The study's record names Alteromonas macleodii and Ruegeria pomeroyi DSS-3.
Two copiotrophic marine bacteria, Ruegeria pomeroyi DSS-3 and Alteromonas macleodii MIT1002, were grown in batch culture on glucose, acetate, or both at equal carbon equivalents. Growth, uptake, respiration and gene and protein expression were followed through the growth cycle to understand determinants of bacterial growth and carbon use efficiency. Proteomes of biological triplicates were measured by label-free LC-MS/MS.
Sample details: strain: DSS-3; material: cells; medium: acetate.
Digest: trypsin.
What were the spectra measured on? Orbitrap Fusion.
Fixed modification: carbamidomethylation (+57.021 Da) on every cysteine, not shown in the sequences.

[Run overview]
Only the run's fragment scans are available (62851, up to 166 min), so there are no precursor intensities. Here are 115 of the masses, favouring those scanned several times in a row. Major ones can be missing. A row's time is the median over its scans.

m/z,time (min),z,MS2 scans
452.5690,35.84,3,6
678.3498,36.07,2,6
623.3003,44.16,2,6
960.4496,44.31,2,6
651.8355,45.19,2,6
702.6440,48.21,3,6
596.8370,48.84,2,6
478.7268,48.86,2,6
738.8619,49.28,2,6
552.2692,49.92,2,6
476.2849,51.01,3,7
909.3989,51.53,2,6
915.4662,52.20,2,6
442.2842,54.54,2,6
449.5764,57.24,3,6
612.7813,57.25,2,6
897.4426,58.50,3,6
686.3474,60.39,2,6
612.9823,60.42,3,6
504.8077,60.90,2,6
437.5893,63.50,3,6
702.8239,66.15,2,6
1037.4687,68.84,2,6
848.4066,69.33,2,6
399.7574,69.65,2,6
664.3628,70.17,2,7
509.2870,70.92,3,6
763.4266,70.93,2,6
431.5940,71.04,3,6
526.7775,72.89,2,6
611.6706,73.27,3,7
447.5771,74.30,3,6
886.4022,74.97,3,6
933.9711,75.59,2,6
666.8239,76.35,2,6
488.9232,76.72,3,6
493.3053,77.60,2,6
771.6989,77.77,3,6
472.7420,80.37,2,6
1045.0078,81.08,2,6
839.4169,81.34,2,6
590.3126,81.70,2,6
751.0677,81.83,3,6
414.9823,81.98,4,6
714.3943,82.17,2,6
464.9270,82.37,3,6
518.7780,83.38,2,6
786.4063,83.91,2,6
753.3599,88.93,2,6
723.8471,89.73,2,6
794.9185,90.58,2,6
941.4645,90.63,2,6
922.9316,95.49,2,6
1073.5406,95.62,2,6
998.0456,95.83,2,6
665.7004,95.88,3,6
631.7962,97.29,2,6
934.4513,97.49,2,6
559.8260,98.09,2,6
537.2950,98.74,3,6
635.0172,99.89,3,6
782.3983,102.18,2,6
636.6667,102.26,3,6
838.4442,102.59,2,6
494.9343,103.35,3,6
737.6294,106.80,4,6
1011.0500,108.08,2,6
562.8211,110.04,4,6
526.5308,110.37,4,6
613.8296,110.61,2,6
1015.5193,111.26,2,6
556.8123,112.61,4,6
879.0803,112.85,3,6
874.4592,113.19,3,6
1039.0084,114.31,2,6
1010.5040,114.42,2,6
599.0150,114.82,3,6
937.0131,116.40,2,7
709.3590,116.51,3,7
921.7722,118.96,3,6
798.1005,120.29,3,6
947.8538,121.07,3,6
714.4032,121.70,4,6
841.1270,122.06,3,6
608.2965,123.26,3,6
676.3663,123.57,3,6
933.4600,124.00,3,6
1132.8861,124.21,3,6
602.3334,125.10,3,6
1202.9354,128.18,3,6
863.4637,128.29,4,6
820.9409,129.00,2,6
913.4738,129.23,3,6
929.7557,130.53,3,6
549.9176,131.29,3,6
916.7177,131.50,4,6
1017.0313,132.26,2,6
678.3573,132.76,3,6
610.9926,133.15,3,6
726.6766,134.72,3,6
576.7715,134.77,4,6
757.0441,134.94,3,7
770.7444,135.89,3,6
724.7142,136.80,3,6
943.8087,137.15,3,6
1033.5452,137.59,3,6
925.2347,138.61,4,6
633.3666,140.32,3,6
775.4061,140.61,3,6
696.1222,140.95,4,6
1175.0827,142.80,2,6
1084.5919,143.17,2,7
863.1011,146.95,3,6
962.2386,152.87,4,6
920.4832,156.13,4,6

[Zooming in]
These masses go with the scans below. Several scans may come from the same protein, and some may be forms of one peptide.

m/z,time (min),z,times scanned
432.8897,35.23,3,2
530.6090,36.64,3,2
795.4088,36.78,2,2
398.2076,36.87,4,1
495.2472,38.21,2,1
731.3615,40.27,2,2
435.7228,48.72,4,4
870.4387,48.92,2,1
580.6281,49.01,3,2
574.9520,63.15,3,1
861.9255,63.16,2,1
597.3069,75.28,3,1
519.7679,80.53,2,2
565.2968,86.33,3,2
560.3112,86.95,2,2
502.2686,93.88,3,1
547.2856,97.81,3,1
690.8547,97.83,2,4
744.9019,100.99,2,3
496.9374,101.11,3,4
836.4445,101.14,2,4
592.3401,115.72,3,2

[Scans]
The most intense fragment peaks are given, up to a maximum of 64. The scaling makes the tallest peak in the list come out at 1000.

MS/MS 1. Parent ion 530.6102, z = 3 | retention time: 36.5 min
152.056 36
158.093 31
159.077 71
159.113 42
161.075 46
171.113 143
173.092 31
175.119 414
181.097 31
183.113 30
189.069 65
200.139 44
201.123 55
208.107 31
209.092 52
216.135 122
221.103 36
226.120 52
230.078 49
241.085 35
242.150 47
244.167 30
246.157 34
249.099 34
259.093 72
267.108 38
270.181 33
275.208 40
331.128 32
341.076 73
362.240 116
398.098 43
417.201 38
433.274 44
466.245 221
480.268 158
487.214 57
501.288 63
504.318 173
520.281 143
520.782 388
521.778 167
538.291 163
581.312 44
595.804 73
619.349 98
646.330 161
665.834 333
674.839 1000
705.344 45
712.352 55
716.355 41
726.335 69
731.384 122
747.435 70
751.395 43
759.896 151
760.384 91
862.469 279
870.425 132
Marked peaks: 275.208: y2 | 362.240: y3 | 433.274: y4 | 504.318: y5 | 619.349: y6 | 747.435: y7 | 862.469: y8 | 538.291: y10++ | 595.804: y11++ | 646.330: y12++ | 674.839: y13++ | 731.384: y14++ | 759.896: y15++ | 242.150: b3 | 665.834: y13-H2O++ | 159.077: int. GT | 171.113: int. GI | 216.135: int. SK | 230.078: int. DN | 331.128: int. TDN
Best hit: AGIGTDNVDKDAASKK (prob. 0.99)
From: D-3-phosphoglycerate dehydrogenase (serA, Q5LN57)

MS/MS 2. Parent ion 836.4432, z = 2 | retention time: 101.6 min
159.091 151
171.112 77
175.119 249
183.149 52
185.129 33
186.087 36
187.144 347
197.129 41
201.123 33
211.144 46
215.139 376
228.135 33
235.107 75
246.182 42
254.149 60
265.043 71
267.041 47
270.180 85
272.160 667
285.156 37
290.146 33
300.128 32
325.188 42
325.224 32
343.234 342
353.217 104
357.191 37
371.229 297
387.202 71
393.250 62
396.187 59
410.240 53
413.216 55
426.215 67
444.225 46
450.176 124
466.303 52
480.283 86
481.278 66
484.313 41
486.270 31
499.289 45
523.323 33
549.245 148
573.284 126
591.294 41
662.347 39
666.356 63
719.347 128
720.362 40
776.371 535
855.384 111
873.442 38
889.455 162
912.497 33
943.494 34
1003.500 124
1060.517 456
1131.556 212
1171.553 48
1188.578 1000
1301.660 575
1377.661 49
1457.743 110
Marked peaks: 175.119: y1 | 290.146: y2 | 450.176: y3 | 549.245: y4 | 719.347: y6 | 776.371: y7 | 889.455: y8 | 1003.500: y9 | 1060.517: y10 | 1131.556: y11 | 1188.578: y12 | 1301.660: y13 | 1457.743: y15 | 215.139: b2 | 272.160: b3 | 371.229: b4 | 484.313: b5 | 1171.553: y12-NH3 | 197.129: b2-H2O | 254.149: b3-H2O | 353.217: b4-H2O | 466.303: b5-H2O | 523.323: b6-H2O | 187.144: a2 | 343.234: a4 | 171.112: int. LG | 186.087: int. GAG | 228.135: int. NI | 270.180: int. LGV | 285.156: int. GNI | 300.128: int. GAGN
Best hit: TLGVIGAGNIGGIVCDR (prob. 0.99)
From: D-3-phosphoglycerate dehydrogenase (serA, Q5LN57)

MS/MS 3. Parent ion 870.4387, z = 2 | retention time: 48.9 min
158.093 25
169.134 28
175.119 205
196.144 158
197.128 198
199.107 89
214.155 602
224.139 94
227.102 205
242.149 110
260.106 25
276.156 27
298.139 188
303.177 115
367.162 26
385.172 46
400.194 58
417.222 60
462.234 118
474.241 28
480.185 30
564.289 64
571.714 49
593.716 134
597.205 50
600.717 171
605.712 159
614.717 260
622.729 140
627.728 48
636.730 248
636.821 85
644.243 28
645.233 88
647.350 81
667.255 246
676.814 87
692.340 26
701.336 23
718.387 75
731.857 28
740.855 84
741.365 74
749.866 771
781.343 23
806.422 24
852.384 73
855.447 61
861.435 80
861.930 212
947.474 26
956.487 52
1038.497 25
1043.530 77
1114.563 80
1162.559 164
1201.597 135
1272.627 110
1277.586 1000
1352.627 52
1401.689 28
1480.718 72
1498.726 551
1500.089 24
Marked peaks: 276.156: y2 | 462.234: y3 | 647.350: y5 | 718.387: y6 | 855.447: y7 | 956.487: y8 | 1043.530: y9 | 1114.563: y10 | 1201.597: y11 | 1272.627: y12 | 636.821: y12++ | 1401.689: y13 | 701.336: y13++ | 1498.726: y14 | 749.866: y14++ | 242.149: b2 | 692.340: y13-H2O++ | 1480.718: y14-H2O | 740.855: y14-H2O++ | 224.139: b2-H2O | 214.155: a2 | 861.435: prec-H2O++ | 861.930: prec-NH3++ | 199.107: int. PE-CO | 227.102: int. PE | 298.139: int. PEA | 385.172: int. PEAS
Best hit: QIPEASASTHAGKWEK (prob. 0.99)
From: D-3-phosphoglycerate dehydrogenase (serA, Q5LN57)

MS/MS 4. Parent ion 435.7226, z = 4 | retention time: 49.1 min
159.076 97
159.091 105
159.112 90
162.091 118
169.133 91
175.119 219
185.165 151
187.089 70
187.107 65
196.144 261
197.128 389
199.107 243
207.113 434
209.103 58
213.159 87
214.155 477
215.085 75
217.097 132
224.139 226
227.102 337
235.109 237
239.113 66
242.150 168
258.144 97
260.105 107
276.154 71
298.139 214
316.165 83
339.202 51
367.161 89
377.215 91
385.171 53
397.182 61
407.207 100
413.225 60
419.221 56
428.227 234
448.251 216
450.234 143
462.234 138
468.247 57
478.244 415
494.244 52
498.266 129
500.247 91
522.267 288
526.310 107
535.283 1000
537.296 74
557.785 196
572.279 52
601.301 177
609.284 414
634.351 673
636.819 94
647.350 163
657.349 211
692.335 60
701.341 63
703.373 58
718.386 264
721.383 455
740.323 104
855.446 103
Same neutral mass as scan 3, in a different charge state and at about the same time. Recurring here: scan 3's b2, y2, y3, y5, y6, y7, y12++ and y13++.
Marked peaks: 276.154: y2 | 462.234: y3 | 647.350: y5 | 718.386: y6 | 855.446: y7 | 428.227: y7++ | 522.267: y9++ | 557.785: y10++ | 601.301: y11++ | 636.819: y12++ | 701.341: y13++ | 500.247: y14+++ | 242.150: b2 | 339.202: b3 | 468.247: b4 | 258.144: y2-H2O | 419.221: y7-H2O++ | 692.335: y13-H2O++ | 224.139: b2-H2O | 450.234: b4-H2O | 609.284: b6-NH3 | 214.155: a2 | 298.139: int. PEA | 385.171: int. PEAS | 397.182: int. ASTH | 159.091: Imm-W
Best hit: QIPEASASTHAGKWEK (prob. 0.99)
From: D-3-phosphoglycerate dehydrogenase (serA, Q5LN57)
Likely interfering peptide: FSVSATTR (2+), giving 175.119: y1 | 235.109: b2 | 377.215: y3 | 448.251: y4 | 535.283: y5 | 634.351: y6 | 721.383: y7

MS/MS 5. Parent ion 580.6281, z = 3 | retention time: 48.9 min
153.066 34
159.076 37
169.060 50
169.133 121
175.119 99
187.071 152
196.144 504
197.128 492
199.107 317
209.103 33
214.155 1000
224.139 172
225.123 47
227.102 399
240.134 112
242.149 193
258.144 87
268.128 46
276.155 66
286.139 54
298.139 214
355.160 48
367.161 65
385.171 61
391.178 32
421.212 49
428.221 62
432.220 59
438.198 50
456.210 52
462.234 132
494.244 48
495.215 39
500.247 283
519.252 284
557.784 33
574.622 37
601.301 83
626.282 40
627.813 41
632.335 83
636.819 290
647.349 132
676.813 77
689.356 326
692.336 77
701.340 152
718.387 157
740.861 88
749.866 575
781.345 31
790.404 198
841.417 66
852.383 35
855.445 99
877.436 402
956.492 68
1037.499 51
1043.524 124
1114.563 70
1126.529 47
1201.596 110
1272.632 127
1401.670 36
Same neutral mass as scan 3, in a different charge state and at about the same time. Shared peaks include scan 3's y9, y10, y11, y12, y12++, y13, y13++ and y14++.
Marked peaks: 276.155: y2 | 462.234: y3 | 647.349: y5 | 718.387: y6 | 855.445: y7 | 956.492: y8 | 1043.524: y9 | 1114.563: y10 | 557.784: y10++ | 1201.596: y11 | 601.301: y11++ | 1272.632: y12 | 636.819: y12++ | 1401.670: y13 | 701.340: y13++ | 749.866: y14++ | 500.247: y14+++ | 242.149: b2 | 258.144: y2-H2O | 627.813: y12-H2O++ | 692.336: y13-H2O++ | 740.861: y14-H2O++ | 224.139: b2-H2O | 225.123: b2-NH3 | 214.155: a2 | 574.622: prec-H2O+++ | 159.076: int. AS | 199.107: int. PE-CO | 209.103: int. HA | 227.102: int. PE | 298.139: int. PEA | 385.171: int. PEAS | 456.210: int. PEASA
Best hit: QIPEASASTHAGKWEK (prob. 0.99)
From: D-3-phosphoglycerate dehydrogenase (serA, Q5LN57)

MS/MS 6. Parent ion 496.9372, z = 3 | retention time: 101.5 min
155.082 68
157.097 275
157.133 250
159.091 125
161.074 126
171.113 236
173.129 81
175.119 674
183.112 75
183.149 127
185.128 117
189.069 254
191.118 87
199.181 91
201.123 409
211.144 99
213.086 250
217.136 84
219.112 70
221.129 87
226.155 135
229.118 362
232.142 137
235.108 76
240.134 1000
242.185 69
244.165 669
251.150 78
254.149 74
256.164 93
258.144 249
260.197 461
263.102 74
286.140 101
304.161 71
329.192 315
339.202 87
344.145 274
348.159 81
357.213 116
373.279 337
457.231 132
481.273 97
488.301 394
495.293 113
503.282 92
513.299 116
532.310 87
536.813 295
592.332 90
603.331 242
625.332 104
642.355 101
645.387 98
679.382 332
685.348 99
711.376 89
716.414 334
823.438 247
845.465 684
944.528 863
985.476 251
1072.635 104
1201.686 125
Marked peaks: 260.197: y2 | 373.279: y3 | 488.301: y4 | 603.331: y5 | 716.414: y6 | 845.465: y7 | 944.528: y8 | 1072.635: y9 | 536.813: y9++ | 1201.686: y10 | 679.382: y12++ | 189.069: b2 | 242.185: y2-H2O | 592.332: y10-H2O++ | 642.355: y11-NH3++ | 161.074: a2 | 286.140: int. GVE | 339.202: int. VEK-H2O | 344.145: int. LDD | 357.213: int. VEK | 457.231: int. VELD
Best hit: MGVEKVELDDLLK (prob. 0.99)
From: D-3-phosphoglycerate dehydrogenase (serA, Q5LN57)

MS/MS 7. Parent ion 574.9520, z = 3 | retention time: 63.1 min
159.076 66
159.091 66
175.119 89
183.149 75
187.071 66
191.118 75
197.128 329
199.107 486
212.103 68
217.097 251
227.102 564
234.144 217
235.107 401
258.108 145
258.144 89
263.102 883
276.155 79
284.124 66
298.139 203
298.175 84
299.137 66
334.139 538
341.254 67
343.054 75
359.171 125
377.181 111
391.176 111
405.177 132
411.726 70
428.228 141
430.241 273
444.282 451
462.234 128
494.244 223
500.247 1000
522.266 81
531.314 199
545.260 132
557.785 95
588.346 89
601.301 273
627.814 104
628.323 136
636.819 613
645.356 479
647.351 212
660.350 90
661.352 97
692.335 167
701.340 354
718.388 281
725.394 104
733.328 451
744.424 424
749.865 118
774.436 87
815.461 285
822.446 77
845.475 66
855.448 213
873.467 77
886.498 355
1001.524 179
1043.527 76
Against scan 4, the neutral mass is about 17.03 Da lighter. Shared peaks include that scan's y6, y7, y7++, y10++, y11++, y12++, y13++ and y14+++.
Marked peaks: 276.155: y2 | 462.234: y3 | 647.351: y5 | 718.388: y6 | 855.448: y7 | 428.228: y7++ | 1043.527: y9 | 557.785: y10++ | 601.301: y11++ | 636.819: y12++ | 701.340: y13++ | 749.865: y14++ | 500.247: y14+++ | 258.144: y2-H2O | 627.814: y12-H2O++ | 692.335: y13-H2O++ | 197.128: a2 | 298.139: int. PEA | 159.091: Imm-W
Best hit: (-17.03)-QIPEASASTHAGKWEK (prob. 0.99)
From: D-3-phosphoglycerate dehydrogenase (serA, Q5LN57)

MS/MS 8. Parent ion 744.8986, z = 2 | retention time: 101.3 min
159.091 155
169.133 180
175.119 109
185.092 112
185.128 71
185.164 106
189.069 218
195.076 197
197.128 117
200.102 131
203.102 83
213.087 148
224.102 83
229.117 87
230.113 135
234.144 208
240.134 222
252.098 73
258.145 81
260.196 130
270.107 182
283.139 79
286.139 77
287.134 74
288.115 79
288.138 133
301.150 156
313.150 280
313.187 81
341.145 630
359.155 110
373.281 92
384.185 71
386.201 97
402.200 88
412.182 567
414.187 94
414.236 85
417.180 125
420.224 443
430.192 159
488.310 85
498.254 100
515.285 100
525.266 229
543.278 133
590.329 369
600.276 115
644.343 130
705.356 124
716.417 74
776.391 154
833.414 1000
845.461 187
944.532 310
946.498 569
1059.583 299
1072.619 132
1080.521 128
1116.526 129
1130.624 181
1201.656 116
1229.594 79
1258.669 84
Same neutral mass as scan 6, at another charge and at about the same time. The peaks in common include scan 6's b2, y2, y3, y4, y6, y7, y8 and y9.
Marked peaks: 260.196: y2 | 373.281: y3 | 488.310: y4 | 716.417: y6 | 845.461: y7 | 944.532: y8 | 1072.619: y9 | 1201.656: y10 | 189.069: b2 | 288.138: b3 | 417.180: b4 | 644.343: b6 | 1116.526: b10 | 1229.594: b11
Best hit: MGVEKVELDDLLK (prob. 0.99)
From: D-3-phosphoglycerate dehydrogenase (serA, Q5LN57)

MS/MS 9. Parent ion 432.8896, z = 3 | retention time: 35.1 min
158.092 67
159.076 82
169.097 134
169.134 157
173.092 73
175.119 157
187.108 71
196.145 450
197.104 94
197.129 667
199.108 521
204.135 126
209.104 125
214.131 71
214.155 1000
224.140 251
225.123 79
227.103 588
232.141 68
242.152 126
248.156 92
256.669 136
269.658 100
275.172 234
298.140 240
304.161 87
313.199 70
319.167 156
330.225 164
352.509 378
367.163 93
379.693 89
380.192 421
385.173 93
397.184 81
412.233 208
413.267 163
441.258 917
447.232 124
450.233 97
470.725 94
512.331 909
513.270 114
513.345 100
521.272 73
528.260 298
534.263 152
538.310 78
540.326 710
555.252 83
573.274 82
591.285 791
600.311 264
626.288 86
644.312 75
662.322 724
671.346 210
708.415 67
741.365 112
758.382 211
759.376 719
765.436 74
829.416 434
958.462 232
Against scan 4, the neutral mass is about 443.21 Da lighter. Recurring here: scan 4's b2. Shifted by that mass, divided by the ion's charge: scan 4's y5 to 204.135 (y2 here), y6 to 275.172 (y3 here), y7 to 412.233 (y4 here), y11++ to 379.693 (y8++ here), y14+++ to 352.509 (y11+++ here).
Marked peaks: 204.135: y2 | 275.172: y3 | 412.233: y4 | 600.311: y6 | 671.346: y7 | 758.382: y8 | 379.693: y8++ | 829.416: y9 | 958.462: y10 | 528.260: y11++ | 352.509: y11+++ | 242.152: b2 | 187.108: y2-NH3 | 470.725: y10-H2O++ | 224.140: b2-H2O | 225.123: b2-NH3 | 450.233: b4-H2O | 521.272: b5-H2O | 214.155: a2 | 298.140: int. PEA | 385.173: int. PEAS | 397.184: int. ASTH
Best hit: QIPEASASTHAGK (prob. 0.99)
From: D-3-phosphoglycerate dehydrogenase (serA, Q5LN57)

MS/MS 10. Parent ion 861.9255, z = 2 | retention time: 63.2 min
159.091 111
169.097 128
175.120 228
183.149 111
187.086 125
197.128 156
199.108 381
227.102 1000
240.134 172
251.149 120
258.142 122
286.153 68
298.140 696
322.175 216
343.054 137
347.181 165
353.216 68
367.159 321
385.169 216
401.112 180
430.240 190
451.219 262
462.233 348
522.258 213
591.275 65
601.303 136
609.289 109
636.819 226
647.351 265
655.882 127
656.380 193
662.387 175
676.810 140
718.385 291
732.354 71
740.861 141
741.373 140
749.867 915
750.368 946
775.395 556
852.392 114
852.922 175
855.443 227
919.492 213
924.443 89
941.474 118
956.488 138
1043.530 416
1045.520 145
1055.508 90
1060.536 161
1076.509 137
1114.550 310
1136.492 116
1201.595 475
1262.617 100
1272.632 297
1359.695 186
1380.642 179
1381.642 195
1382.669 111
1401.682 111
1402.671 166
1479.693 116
Same neutral mass as scan 7, at another charge and at about the same time. Shared peaks include that scan's y3, y5, y6, y7, y9, y11++, y12++ and y14++.
Marked peaks: 462.233: y3 | 647.351: y5 | 718.385: y6 | 855.443: y7 | 956.488: y8 | 1043.530: y9 | 1114.550: y10 | 1201.595: y11 | 601.303: y11++ | 1272.632: y12 | 636.819: y12++ | 1401.682: y13 | 749.867: y14++ | 322.175: b3 | 451.219: b4 | 522.258: b5 | 609.289: b6 | 1076.509: b11 | 258.142: y2-H2O | 740.861: y14-H2O++ | 591.275: b6-H2O | 197.128: a2 | 852.922: prec-H2O++ | 199.108: int. PE-CO | 227.102: int. PE | 298.140: int. PEA | 385.169: int. PEAS | 159.091: Imm-W | 750.368: y14++ iso1
Best hit: (-17.03)-QIPEASASTHAGKWEK (prob. 0.99)
From: D-3-phosphoglycerate dehydrogenase (serA, Q5LN57)

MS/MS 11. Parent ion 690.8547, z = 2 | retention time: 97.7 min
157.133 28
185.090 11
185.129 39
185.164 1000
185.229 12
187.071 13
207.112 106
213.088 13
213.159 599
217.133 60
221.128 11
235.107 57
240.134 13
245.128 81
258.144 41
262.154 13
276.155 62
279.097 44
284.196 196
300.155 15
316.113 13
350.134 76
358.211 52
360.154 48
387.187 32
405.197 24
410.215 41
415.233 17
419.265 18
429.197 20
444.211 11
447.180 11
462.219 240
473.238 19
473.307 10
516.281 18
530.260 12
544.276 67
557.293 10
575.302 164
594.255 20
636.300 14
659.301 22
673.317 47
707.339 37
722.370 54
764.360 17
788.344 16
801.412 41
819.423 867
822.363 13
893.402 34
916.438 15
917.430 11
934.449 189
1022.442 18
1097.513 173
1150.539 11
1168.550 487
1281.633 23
Marked peaks: 276.155: y2 | 405.197: y3 | 462.219: y4 | 575.302: y5 | 722.370: y6 | 819.423: y7 | 410.215: y7++ | 934.449: y8 | 1097.513: y9 | 1168.550: y10 | 1281.633: y11 | 213.159: b2 | 284.196: b3 | 258.144: y2-H2O | 387.187: y3-H2O | 444.211: y4-H2O | 557.293: y5-H2O | 801.412: y7-H2O | 916.438: y8-H2O | 917.430: y8-NH3 | 1150.539: y10-H2O | 544.276: b5-H2O | 185.164: a2 | 157.133: int. IA-CO | 185.090: int. DP-CO | 185.129: int. IA | 187.071: int. GE | 207.112: int. AY-CO | 213.088: int. DP | 217.133: int. PF-CO | 235.107: int. AY | 245.128: int. PF | 279.097: int. YD | 300.155: int. LGE | 316.113: int. GEE | 350.134: int. AYD | 358.211: int. PFL | 360.154: int. DPF | 415.233: int. PFLG | 429.197: int. LGEE | 473.238: int. DPFL | 673.317: int. PFLGEE
Best hit: VIAYDPFLGEEK (prob. 0.99)
From: D-3-phosphoglycerate dehydrogenase (serA, Q5LN57)

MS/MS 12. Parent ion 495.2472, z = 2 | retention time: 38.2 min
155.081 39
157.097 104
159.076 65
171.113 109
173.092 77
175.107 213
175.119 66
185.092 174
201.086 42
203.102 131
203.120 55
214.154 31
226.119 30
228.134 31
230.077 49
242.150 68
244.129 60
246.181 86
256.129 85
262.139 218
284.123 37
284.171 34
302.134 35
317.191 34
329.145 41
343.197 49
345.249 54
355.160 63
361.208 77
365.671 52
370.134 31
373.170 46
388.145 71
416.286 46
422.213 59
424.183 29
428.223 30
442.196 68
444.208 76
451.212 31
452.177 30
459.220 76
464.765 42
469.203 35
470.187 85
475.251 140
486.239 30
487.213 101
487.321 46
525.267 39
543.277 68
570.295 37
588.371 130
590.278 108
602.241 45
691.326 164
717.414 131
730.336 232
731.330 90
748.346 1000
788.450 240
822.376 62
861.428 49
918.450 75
Marked peaks: 262.139: y2 | 361.208: y3 | 475.251: y4 | 590.278: y5 | 691.326: y6 | 748.346: y7 | 861.428: y8 | 918.450: y9 | 242.150: b3 | 244.129: y2-H2O | 343.197: y3-H2O | 730.336: y7-H2O | 365.671: y7-H2O++ | 422.213: y8-H2O++ | 451.212: y9-NH3++ | 214.154: a3 | 486.239: prec-H2O++ | 159.076: int. GT | 171.113: int. GI | 228.134: int. GIG | 230.077: int. DN | 329.145: int. DNV | 388.145: int. GTDN
Best hit: AGIGTDNVDK (prob. 0.99)
From: D-3-phosphoglycerate dehydrogenase (serA, Q5LN57)
Likely interfering peptide: TTAETAAVVK (2+), giving 203.102: b2 | 246.181: y2 | 345.249: y3 | 416.286: y4 | 487.321: y5 | 588.371: y6 | 717.414: y7 | 788.450: y8

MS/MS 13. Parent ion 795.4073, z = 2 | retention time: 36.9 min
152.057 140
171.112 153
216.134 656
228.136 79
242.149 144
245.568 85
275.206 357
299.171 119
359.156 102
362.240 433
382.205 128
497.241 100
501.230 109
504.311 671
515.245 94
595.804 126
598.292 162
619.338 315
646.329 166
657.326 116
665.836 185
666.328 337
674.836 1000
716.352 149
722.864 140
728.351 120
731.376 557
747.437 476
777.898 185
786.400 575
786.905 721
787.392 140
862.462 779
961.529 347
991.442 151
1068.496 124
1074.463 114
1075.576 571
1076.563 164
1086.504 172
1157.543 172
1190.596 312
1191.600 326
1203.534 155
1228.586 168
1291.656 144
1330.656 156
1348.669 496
The same neutral mass as scan 1, in a different charge state and at about the same time. Recurring here: scan 1's y5, y6, y7, y8, y11++, y12++, y13++ and y14++.
Marked peaks: 275.206: y2 | 362.240: y3 | 504.311: y5 | 619.338: y6 | 747.437: y7 | 862.462: y8 | 961.529: y9 | 1075.576: y10 | 1190.596: y11 | 595.804: y11++ | 1291.656: y12 | 646.329: y12++ | 1348.669: y13 | 674.836: y13++ | 731.376: y14++ | 242.149: b3 | 299.171: b4 | 515.245: b6 | 728.351: b8 | 1086.504: b11 | 1157.543: b12 | 1228.586: b13 | 1330.656: y13-H2O | 665.836: y13-H2O++ | 666.328: y13-NH3++ | 722.864: y14-NH3++ | 382.205: b5-H2O | 497.241: b6-H2O | 1068.496: b11-H2O | 786.400: prec-H2O++ | 786.905: prec-NH3++ | 171.112: int. GI | 216.134: int. SK | 228.136: int. GIG | 359.156: int. DKD | 1191.600: y11 iso1
Best hit: AGIGTDNVDKDAASKK (prob. 0.99)
From: D-3-phosphoglycerate dehydrogenase (serA, Q5LN57)

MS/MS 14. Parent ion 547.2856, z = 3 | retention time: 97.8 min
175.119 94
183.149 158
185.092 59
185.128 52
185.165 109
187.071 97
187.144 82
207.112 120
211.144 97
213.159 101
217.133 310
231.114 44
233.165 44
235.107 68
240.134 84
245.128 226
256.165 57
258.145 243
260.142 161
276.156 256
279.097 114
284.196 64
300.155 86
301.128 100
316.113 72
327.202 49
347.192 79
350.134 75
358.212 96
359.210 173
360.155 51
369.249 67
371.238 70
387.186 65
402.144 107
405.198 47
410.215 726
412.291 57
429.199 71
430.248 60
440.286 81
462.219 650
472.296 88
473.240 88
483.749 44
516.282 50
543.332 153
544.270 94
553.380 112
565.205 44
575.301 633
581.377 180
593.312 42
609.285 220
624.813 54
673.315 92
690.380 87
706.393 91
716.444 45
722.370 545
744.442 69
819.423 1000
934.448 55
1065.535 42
Against scan 11, the neutral mass is about 259.14 Da heavier. Recurring here: that scan's y2, y3, y4, y5, y6, y7, y7++ and y8. Moved by the same mass: scan 11's b2 to 472.296 (b4 here), b3 to 543.332 (b5 here).
Marked peaks: 276.156: y2 | 405.198: y3 | 462.219: y4 | 575.301: y5 | 722.370: y6 | 819.423: y7 | 410.215: y7++ | 934.448: y8 | 260.142: b2 | 359.210: b3 | 472.296: b4 | 543.332: b5 | 706.393: b6 | 1065.535: b9 | 258.145: y2-H2O | 387.186: y3-H2O | 185.128: int. IA | 185.165: int. VI-CO | 187.071: int. GE | 207.112: int. AY-CO | 213.159: int. VI | 217.133: int. PF-CO | 235.107: int. AY | 245.128: int. PF | 279.097: int. YD | 284.196: int. VIA | 300.155: int. LGE | 316.113: int. GEE | 350.134: int. AYD | 358.212: int. PFL | 360.155: int. DPF | 412.291: int. KVIA | 429.199: int. LGEE | 473.240: int. DPFL | 673.315: int. PFLGEE
Best hit: MKVIAYDPFLGEEK (prob. 0.99)
From: D-3-phosphoglycerate dehydrogenase (serA, Q5LN57)

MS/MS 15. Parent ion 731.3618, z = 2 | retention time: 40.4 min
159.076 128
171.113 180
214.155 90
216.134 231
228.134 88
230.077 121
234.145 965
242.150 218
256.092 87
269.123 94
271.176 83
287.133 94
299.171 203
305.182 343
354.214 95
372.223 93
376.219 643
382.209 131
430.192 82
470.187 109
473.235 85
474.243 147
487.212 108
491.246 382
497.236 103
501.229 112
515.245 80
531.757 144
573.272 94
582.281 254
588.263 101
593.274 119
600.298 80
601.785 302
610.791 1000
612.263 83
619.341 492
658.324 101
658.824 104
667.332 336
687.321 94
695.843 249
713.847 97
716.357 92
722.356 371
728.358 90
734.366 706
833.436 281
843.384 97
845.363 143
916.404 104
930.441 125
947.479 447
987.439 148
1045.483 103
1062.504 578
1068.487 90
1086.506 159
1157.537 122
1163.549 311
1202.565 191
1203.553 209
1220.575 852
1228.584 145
Compared with scan 13, the neutral mass is about 128.09 Da lighter. The peaks in common include that scan's b3, b4, b6, b8, b11, b12 and b13. Moved by the same mass: that scan's y3 to 234.145 (y2 here), y5 to 376.219 (y4 here), y6 to 491.246 (y5 here), y7 to 619.341 (y6 here), y8 to 734.366 (y7 here).
Marked peaks: 234.145: y2 | 305.182: y3 | 376.219: y4 | 491.246: y5 | 619.341: y6 | 734.366: y7 | 833.436: y8 | 947.479: y9 | 474.243: y9++ | 1062.504: y10 | 531.757: y10++ | 1163.549: y11 | 582.281: y11++ | 1220.575: y12 | 610.791: y12++ | 667.332: y13++ | 695.843: y14++ | 242.150: b3 | 299.171: b4 | 515.245: b6 | 728.358: b8 | 843.384: b9 | 1086.506: b11 | 1157.537: b12 | 1228.584: b13 | 216.134: y2-H2O | 473.235: y5-H2O | 716.357: y7-H2O | 1045.483: y10-NH3 | 573.272: y11-H2O++ | 1202.565: y12-H2O | 1203.553: y12-NH3 | 601.785: y12-H2O++ | 658.324: y13-H2O++ | 658.824: y13-NH3++ | 382.209: b5-H2O | 497.236: b6-H2O | 612.263: b7-NH3 | 1068.487: b11-H2O | 214.155: a3 | 271.176: a4 | 722.356: prec-H2O++ | 159.076: int. GT | 171.113: int. GI | 228.134: int. GIG | 230.077: int. DN | 430.192: int. TDNV
Best hit: AGIGTDNVDKDAASK (prob. 0.99)
From: D-3-phosphoglycerate dehydrogenase (serA, Q5LN57)

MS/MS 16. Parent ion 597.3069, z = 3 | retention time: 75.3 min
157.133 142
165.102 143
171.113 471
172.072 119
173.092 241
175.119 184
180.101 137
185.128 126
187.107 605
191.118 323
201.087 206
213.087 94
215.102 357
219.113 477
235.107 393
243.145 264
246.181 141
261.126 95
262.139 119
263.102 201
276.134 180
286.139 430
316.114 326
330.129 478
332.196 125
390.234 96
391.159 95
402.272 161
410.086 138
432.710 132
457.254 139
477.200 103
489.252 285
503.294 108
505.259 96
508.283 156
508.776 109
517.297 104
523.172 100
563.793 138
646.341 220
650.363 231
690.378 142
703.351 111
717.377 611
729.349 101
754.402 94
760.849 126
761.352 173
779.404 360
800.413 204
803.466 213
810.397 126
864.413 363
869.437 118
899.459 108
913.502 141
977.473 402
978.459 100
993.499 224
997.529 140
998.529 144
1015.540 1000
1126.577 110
Marked peaks: 262.139: y2 | 390.234: y3 | 505.259: y4 | 690.378: y6 | 803.466: y7 | 1015.540: y9 | 703.351: y12++ | 810.397: y14++ | 171.113: b2 | 286.139: b3 | 187.107: y3-NH3++ | 997.529: y9-H2O | 1126.577: y10-NH3 | 563.793: y10-NH3++ | 330.129: int. DVD | 391.159: int. DFQ | 477.200: int. DVDF | 998.529: y9-H2O iso1
Best hit: GIDVDFQPDLGKDKDK (prob. 0.90)
From: D-3-phosphoglycerate dehydrogenase (serA, Q5LN57)
Likely interfering peptide: AEDVEFSLQR (2+), giving 175.119: y1 | 201.087: b2 | 316.114: b3 | 503.294: y4 | 650.363: y5 | 779.404: y6 | 993.499: y8

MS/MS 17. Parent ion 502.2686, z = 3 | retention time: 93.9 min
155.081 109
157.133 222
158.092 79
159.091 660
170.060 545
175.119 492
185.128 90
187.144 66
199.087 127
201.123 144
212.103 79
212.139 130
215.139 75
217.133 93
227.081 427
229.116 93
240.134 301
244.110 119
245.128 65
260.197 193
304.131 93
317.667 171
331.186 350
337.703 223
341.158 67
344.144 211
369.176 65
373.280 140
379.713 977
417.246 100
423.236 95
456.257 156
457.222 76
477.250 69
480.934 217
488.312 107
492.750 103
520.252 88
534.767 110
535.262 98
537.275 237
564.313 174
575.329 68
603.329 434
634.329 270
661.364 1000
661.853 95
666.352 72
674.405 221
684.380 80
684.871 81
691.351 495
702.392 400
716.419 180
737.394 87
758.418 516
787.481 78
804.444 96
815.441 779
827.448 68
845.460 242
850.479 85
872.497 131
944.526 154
Compared with scan 6, this peptide measures about 15.99 Da heavier. Shared peaks include scan 6's y2, y3, y4, y5, y6, y7 and y8.
Marked peaks: 260.197: y2 | 373.280: y3 | 187.144: y3++ | 488.312: y4 | 603.329: y5 | 716.419: y6 | 845.460: y7 | 423.236: y7++ | 944.526: y8 | 304.131: b3 | 827.448: y7-H2O | 240.134: b3-CH4SO | 369.176: b4-CH4SO | 480.934: prec-CH4SO+++
Best hit: M(+15.99)GVEKVELDDLLK (prob. 0.90)
From: D-3-phosphoglycerate dehydrogenase (serA, Q5LN57)
Likely interfering peptide: WGPPFIER (2+), giving 175.119: y1 | 244.110: b2 | 341.158: b3 | 417.246: y3 | 564.313: y4 | 661.364: y5 | 758.418: y6 | 815.441: y7

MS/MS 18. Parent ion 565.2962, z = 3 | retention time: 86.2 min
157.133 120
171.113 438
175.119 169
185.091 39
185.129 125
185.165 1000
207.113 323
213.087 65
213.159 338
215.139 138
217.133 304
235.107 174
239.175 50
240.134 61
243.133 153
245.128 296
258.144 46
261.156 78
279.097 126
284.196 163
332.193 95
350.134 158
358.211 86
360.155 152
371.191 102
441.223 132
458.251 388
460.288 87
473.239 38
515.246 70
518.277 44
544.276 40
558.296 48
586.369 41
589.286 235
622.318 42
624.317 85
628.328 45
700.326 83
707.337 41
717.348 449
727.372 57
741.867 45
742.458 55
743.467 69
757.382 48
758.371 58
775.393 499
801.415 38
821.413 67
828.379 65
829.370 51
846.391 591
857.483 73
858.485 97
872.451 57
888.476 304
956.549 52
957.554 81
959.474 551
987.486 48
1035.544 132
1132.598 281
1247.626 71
Against scan 11, this peptide measures about 313.17 Da heavier. The peaks in common include scan 11's b2 and b3. Moved by the same mass: scan 11's y4 to 775.393 (y7 here), y5 to 888.476 (y8 here), y6 to 1035.544 (y9 here), y7 to 1132.598 (y10 here), y8 to 1247.626 (y11 here).
Marked peaks: 261.156: y2 | 332.193: y3 | 460.288: y4 | 775.393: y7 | 888.476: y8 | 1035.544: y9 | 518.277: y9++ | 1132.598: y10 | 1247.626: y11 | 624.317: y11++ | 213.159: b2 | 284.196: b3 | 757.382: y7-H2O | 758.371: y7-NH3 | 544.276: b5-H2O | 185.165: a2 | 350.134: int. AYD | 358.211: int. PFL | 360.155: int. DPF | 473.239: int. DPFL
Best hit: VIAYDPFLGEEKANK (prob. 0.99)
From: D-3-phosphoglycerate dehydrogenase (serA, Q5LN57)
Likely interfering peptide: AVVDGVNIAIR (2+), giving 171.113: b2 | 175.119: y1 | 586.369: y5 | 742.458: y7 | 857.483: y8 | 956.549: y9

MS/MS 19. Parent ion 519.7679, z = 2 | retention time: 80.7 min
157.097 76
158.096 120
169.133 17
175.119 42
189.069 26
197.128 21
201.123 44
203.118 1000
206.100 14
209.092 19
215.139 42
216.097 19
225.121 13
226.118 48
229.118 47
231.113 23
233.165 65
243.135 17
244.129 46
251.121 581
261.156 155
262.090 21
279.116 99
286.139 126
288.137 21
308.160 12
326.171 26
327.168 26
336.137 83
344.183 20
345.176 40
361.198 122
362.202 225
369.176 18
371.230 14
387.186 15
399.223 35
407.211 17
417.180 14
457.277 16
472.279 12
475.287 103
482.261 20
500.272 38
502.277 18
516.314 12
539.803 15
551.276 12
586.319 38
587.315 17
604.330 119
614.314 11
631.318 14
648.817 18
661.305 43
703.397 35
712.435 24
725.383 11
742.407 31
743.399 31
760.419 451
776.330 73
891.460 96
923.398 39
Marked peaks: 261.156: y2 | 362.202: y3 | 475.287: y4 | 604.330: y5 | 703.397: y6 | 760.419: y7 | 891.460: y8 | 279.116: b2 | 336.137: b3 | 244.129: y2-NH3 | 345.176: y3-NH3 | 457.277: y4-H2O | 586.319: y5-H2O | 742.407: y7-H2O | 743.399: y7-NH3 | 251.121: a2 | 157.097: int. GV | 189.069: int. MG | 197.128: int. LT-H2O | 201.123: int. VE-CO | 215.139: int. LT | 216.097: int. TN | 225.121: int. EL-H2O | 229.118: int. VE | 243.135: int. EL | 286.139: int. GVE | 288.137: int. MGV | 326.171: int. ELT-H2O | 344.183: int. ELT | 399.223: int. GVEL | 417.180: int. MGVE
Best hit: FMGVELTNK (prob. 0.99)
From: D-3-phosphoglycerate dehydrogenase (serA, Q5LN57)

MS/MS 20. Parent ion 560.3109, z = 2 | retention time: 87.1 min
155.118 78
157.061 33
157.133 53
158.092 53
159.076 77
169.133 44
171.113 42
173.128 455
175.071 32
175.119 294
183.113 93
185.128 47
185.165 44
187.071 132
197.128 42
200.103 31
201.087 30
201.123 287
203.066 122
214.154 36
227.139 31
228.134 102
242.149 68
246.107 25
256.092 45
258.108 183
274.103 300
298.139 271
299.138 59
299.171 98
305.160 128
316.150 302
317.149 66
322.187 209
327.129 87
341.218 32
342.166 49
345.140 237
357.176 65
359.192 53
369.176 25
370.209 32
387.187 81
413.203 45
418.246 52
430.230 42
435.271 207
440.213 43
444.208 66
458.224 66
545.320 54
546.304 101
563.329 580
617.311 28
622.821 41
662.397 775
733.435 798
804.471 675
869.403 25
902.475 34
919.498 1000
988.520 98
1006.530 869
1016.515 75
Marked peaks: 175.119: y1 | 322.187: y2 | 435.271: y3 | 563.329: y4 | 662.397: y5 | 733.435: y6 | 804.471: y7 | 919.498: y8 | 1006.530: y9 | 201.123: b2 | 316.150: b3 | 387.187: b4 | 458.224: b5 | 158.092: y1-NH3 | 305.160: y2-NH3 | 418.246: y3-NH3 | 545.320: y4-H2O | 546.304: y4-NH3 | 902.475: y8-NH3 | 988.520: y9-H2O | 183.113: b2-H2O | 298.139: b3-H2O | 369.176: b4-H2O | 440.213: b5-H2O | 173.128: a2 | 359.192: a4 | 430.230: a5 | 159.076: int. DA-CO | 171.113: int. AV | 175.071: int. SD-CO | 187.071: int. DA | 203.066: int. SD | 214.154: int. QI-CO | 228.134: int. VQ | 242.149: int. QI | 256.092: int. SDA-H2O | 258.108: int. DAA | 274.103: int. SDA | 299.171: int. AVQ | 341.218: int. VQI | 345.140: int. SDAA | 357.176: int. DAAV | 370.209: int. AAVQ
Best hit: LSDAAVQIFR (prob. 0.99)
From: D-3-phosphoglycerate dehydrogenase (serA, Q5LN57)

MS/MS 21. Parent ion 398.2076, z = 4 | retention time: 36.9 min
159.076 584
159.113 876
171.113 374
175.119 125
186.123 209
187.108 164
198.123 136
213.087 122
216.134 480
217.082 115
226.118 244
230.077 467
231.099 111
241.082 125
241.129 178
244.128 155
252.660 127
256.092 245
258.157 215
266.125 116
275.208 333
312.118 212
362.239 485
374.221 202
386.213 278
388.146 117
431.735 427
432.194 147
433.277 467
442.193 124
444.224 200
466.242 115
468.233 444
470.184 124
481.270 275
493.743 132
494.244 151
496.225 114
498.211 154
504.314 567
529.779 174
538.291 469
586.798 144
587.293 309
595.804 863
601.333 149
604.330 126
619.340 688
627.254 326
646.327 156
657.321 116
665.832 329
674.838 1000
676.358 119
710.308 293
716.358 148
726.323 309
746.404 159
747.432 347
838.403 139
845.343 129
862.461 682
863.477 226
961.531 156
Same neutral mass as scan 13, at another charge and at about the same time. Recurring here: that scan's y5, y6, y7, y8, y9, y11++, y12++ and y13++.
Marked peaks: 275.208: y2 | 362.239: y3 | 433.277: y4 | 504.314: y5 | 252.660: y5++ | 619.340: y6 | 747.432: y7 | 374.221: y7++ | 862.461: y8 | 431.735: y8++ | 961.531: y9 | 481.270: y9++ | 538.291: y10++ | 595.804: y11++ | 646.327: y12++ | 674.838: y13++ | 601.333: y6-H2O | 529.779: y10-NH3++ | 586.798: y11-H2O++ | 587.293: y11-NH3++ | 665.832: y13-H2O++ | 159.076: int. GT | 171.113: int. GI | 198.123: int. SK-H2O | 216.134: int. SK | 217.082: int. TD | 230.077: int. DN | 244.128: int. DK | 388.146: int. GTDN
Best hit: AGIGTDNVDKDAASKK (prob. 0.99)
From: D-3-phosphoglycerate dehydrogenase (serA, Q5LN57)

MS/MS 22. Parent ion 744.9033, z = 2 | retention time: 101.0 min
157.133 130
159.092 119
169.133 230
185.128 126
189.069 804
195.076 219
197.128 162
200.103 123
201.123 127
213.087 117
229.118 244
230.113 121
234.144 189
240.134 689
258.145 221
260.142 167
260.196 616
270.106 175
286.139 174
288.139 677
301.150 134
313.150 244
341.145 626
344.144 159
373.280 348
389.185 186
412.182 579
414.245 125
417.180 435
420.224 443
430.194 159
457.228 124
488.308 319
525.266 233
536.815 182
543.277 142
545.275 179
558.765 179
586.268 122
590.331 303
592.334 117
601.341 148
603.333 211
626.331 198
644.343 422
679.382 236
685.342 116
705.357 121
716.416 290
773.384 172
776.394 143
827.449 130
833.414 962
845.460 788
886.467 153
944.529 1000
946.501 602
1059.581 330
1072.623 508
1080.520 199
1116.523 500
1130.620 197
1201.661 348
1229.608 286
The same neutral mass as scan 6, in a different charge state. Recurring here: that scan's y5, y6, y7, y8, y9, y9++, y10 and y12++.
Marked peaks: 260.196: y2 | 373.280: y3 | 488.308: y4 | 603.333: y5 | 716.416: y6 | 845.460: y7 | 944.529: y8 | 1072.623: y9 | 536.815: y9++ | 1201.661: y10 | 601.341: y10++ | 679.382: y12++ | 189.069: b2 | 288.139: b3 | 417.180: b4 | 545.275: b5 | 644.343: b6 | 773.384: b7 | 886.467: b8 | 1116.523: b10 | 558.765: b10++ | 1229.608: b11 | 827.449: y7-H2O | 592.334: y10-H2O++ | 626.331: b6-H2O | 260.142: a3 | 389.185: a4 | 201.123: int. VE-CO | 229.118: int. VE | 240.134: int. EK-H2O | 258.145: int. EK | 286.139: int. GVE | 344.144: int. LDD | 457.228: int. VELD
Best hit: MGVEKVELDDLLK (prob. 0.99)
From: D-3-phosphoglycerate dehydrogenase (serA, Q5LN57)

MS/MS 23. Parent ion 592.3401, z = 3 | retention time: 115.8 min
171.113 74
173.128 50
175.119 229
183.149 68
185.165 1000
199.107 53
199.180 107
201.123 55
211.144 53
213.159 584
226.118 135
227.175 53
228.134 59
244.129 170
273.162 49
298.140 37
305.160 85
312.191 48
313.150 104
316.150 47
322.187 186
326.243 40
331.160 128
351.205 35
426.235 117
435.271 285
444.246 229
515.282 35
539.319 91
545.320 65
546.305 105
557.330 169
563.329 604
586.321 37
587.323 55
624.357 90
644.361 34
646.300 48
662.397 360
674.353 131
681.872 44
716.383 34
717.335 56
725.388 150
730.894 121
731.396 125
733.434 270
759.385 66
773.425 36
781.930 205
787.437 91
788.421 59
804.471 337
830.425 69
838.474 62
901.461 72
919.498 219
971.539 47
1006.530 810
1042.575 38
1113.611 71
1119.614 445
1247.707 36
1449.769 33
Compared with scan 20, the neutral mass is about 655.39 Da heavier. Recurring here: that scan's y2, y3, y4, y5, y6, y7, y8 and y9. Shifted by that mass: scan 20's b3 to 971.539 (b9 here), b4 to 1042.575 (b10 here), b5 to 1113.611 (b11 here).
Marked peaks: 175.119: y1 | 322.187: y2 | 435.271: y3 | 563.329: y4 | 662.397: y5 | 733.434: y6 | 804.471: y7 | 919.498: y8 | 1006.530: y9 | 1119.614: y10 | 1247.707: y11 | 624.357: y11++ | 681.872: y12++ | 1449.769: y13 | 725.388: y13++ | 781.930: y14++ | 838.474: y15++ | 213.159: b2 | 326.243: b3 | 971.539: b9 | 1042.575: b10 | 1113.611: b11 | 305.160: y2-NH3 | 545.320: y4-H2O | 546.305: y4-NH3 | 716.383: y13-H2O++ | 185.165: a2 | 171.113: int. AV | 173.128: int. IS-CO | 199.180: int. LI-CO | 201.123: int. IS | 227.175: int. LI | 228.134: int. VQ | 244.129: int. DK | 298.140: int. ISD-H2O | 313.150: int. SDK-H2O | 316.150: int. ISD | 331.160: int. SDK | 444.246: int. ISDK
Best hit: VLISDKLSDAAVQIFR (prob. 0.99)
From: D-3-phosphoglycerate dehydrogenase (serA, Q5LN57)

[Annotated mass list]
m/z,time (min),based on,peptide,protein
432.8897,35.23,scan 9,QIPEASASTHAGK,serA
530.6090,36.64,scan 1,AGIGTDNVDKDAASKK,serA
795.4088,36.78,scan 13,AGIGTDNVDKDAASKK,serA
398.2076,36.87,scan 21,AGIGTDNVDKDAASKK,serA
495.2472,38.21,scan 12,AGIGTDNVDK,serA
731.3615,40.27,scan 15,AGIGTDNVDKDAASK,serA
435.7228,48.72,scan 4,QIPEASASTHAGKWEK,serA
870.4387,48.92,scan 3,QIPEASASTHAGKWEK,serA
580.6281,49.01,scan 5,QIPEASASTHAGKWEK,serA
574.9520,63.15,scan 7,(-17.03)-QIPEASASTHAGKWEK,serA
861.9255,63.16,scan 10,(-17.03)-QIPEASASTHAGKWEK,serA
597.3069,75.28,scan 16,GIDVDFQPDLGKDKDK,serA
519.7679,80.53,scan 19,FMGVELTNK,serA
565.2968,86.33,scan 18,VIAYDPFLGEEKANK,serA
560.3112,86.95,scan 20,LSDAAVQIFR,serA
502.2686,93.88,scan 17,M(+15.99)GVEKVELDDLLK,serA
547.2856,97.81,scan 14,MKVIAYDPFLGEEK,serA
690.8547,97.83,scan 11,VIAYDPFLGEEK,serA
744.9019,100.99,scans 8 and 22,MGVEKVELDDLLK,serA
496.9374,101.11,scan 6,MGVEKVELDDLLK,serA
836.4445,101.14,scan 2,TLGVIGAGNIGGIVCDR,serA
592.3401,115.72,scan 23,VLISDKLSDAAVQIFR,serA

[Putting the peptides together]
- Scans 1, 2, 3, 4, 5, 6, 7, 8, 9, 10, 11, 12, 13, 14, 15, 16, 17, 18, 19, 20, 21, 22 and 23: 14 peptides of D-3-phosphoglycerate dehydrogenase (serA, Q5LN57). These scans cover residues 5-20, 23-38, 74-89, 118-133, 136-161 and 167-196 of its 531 residues.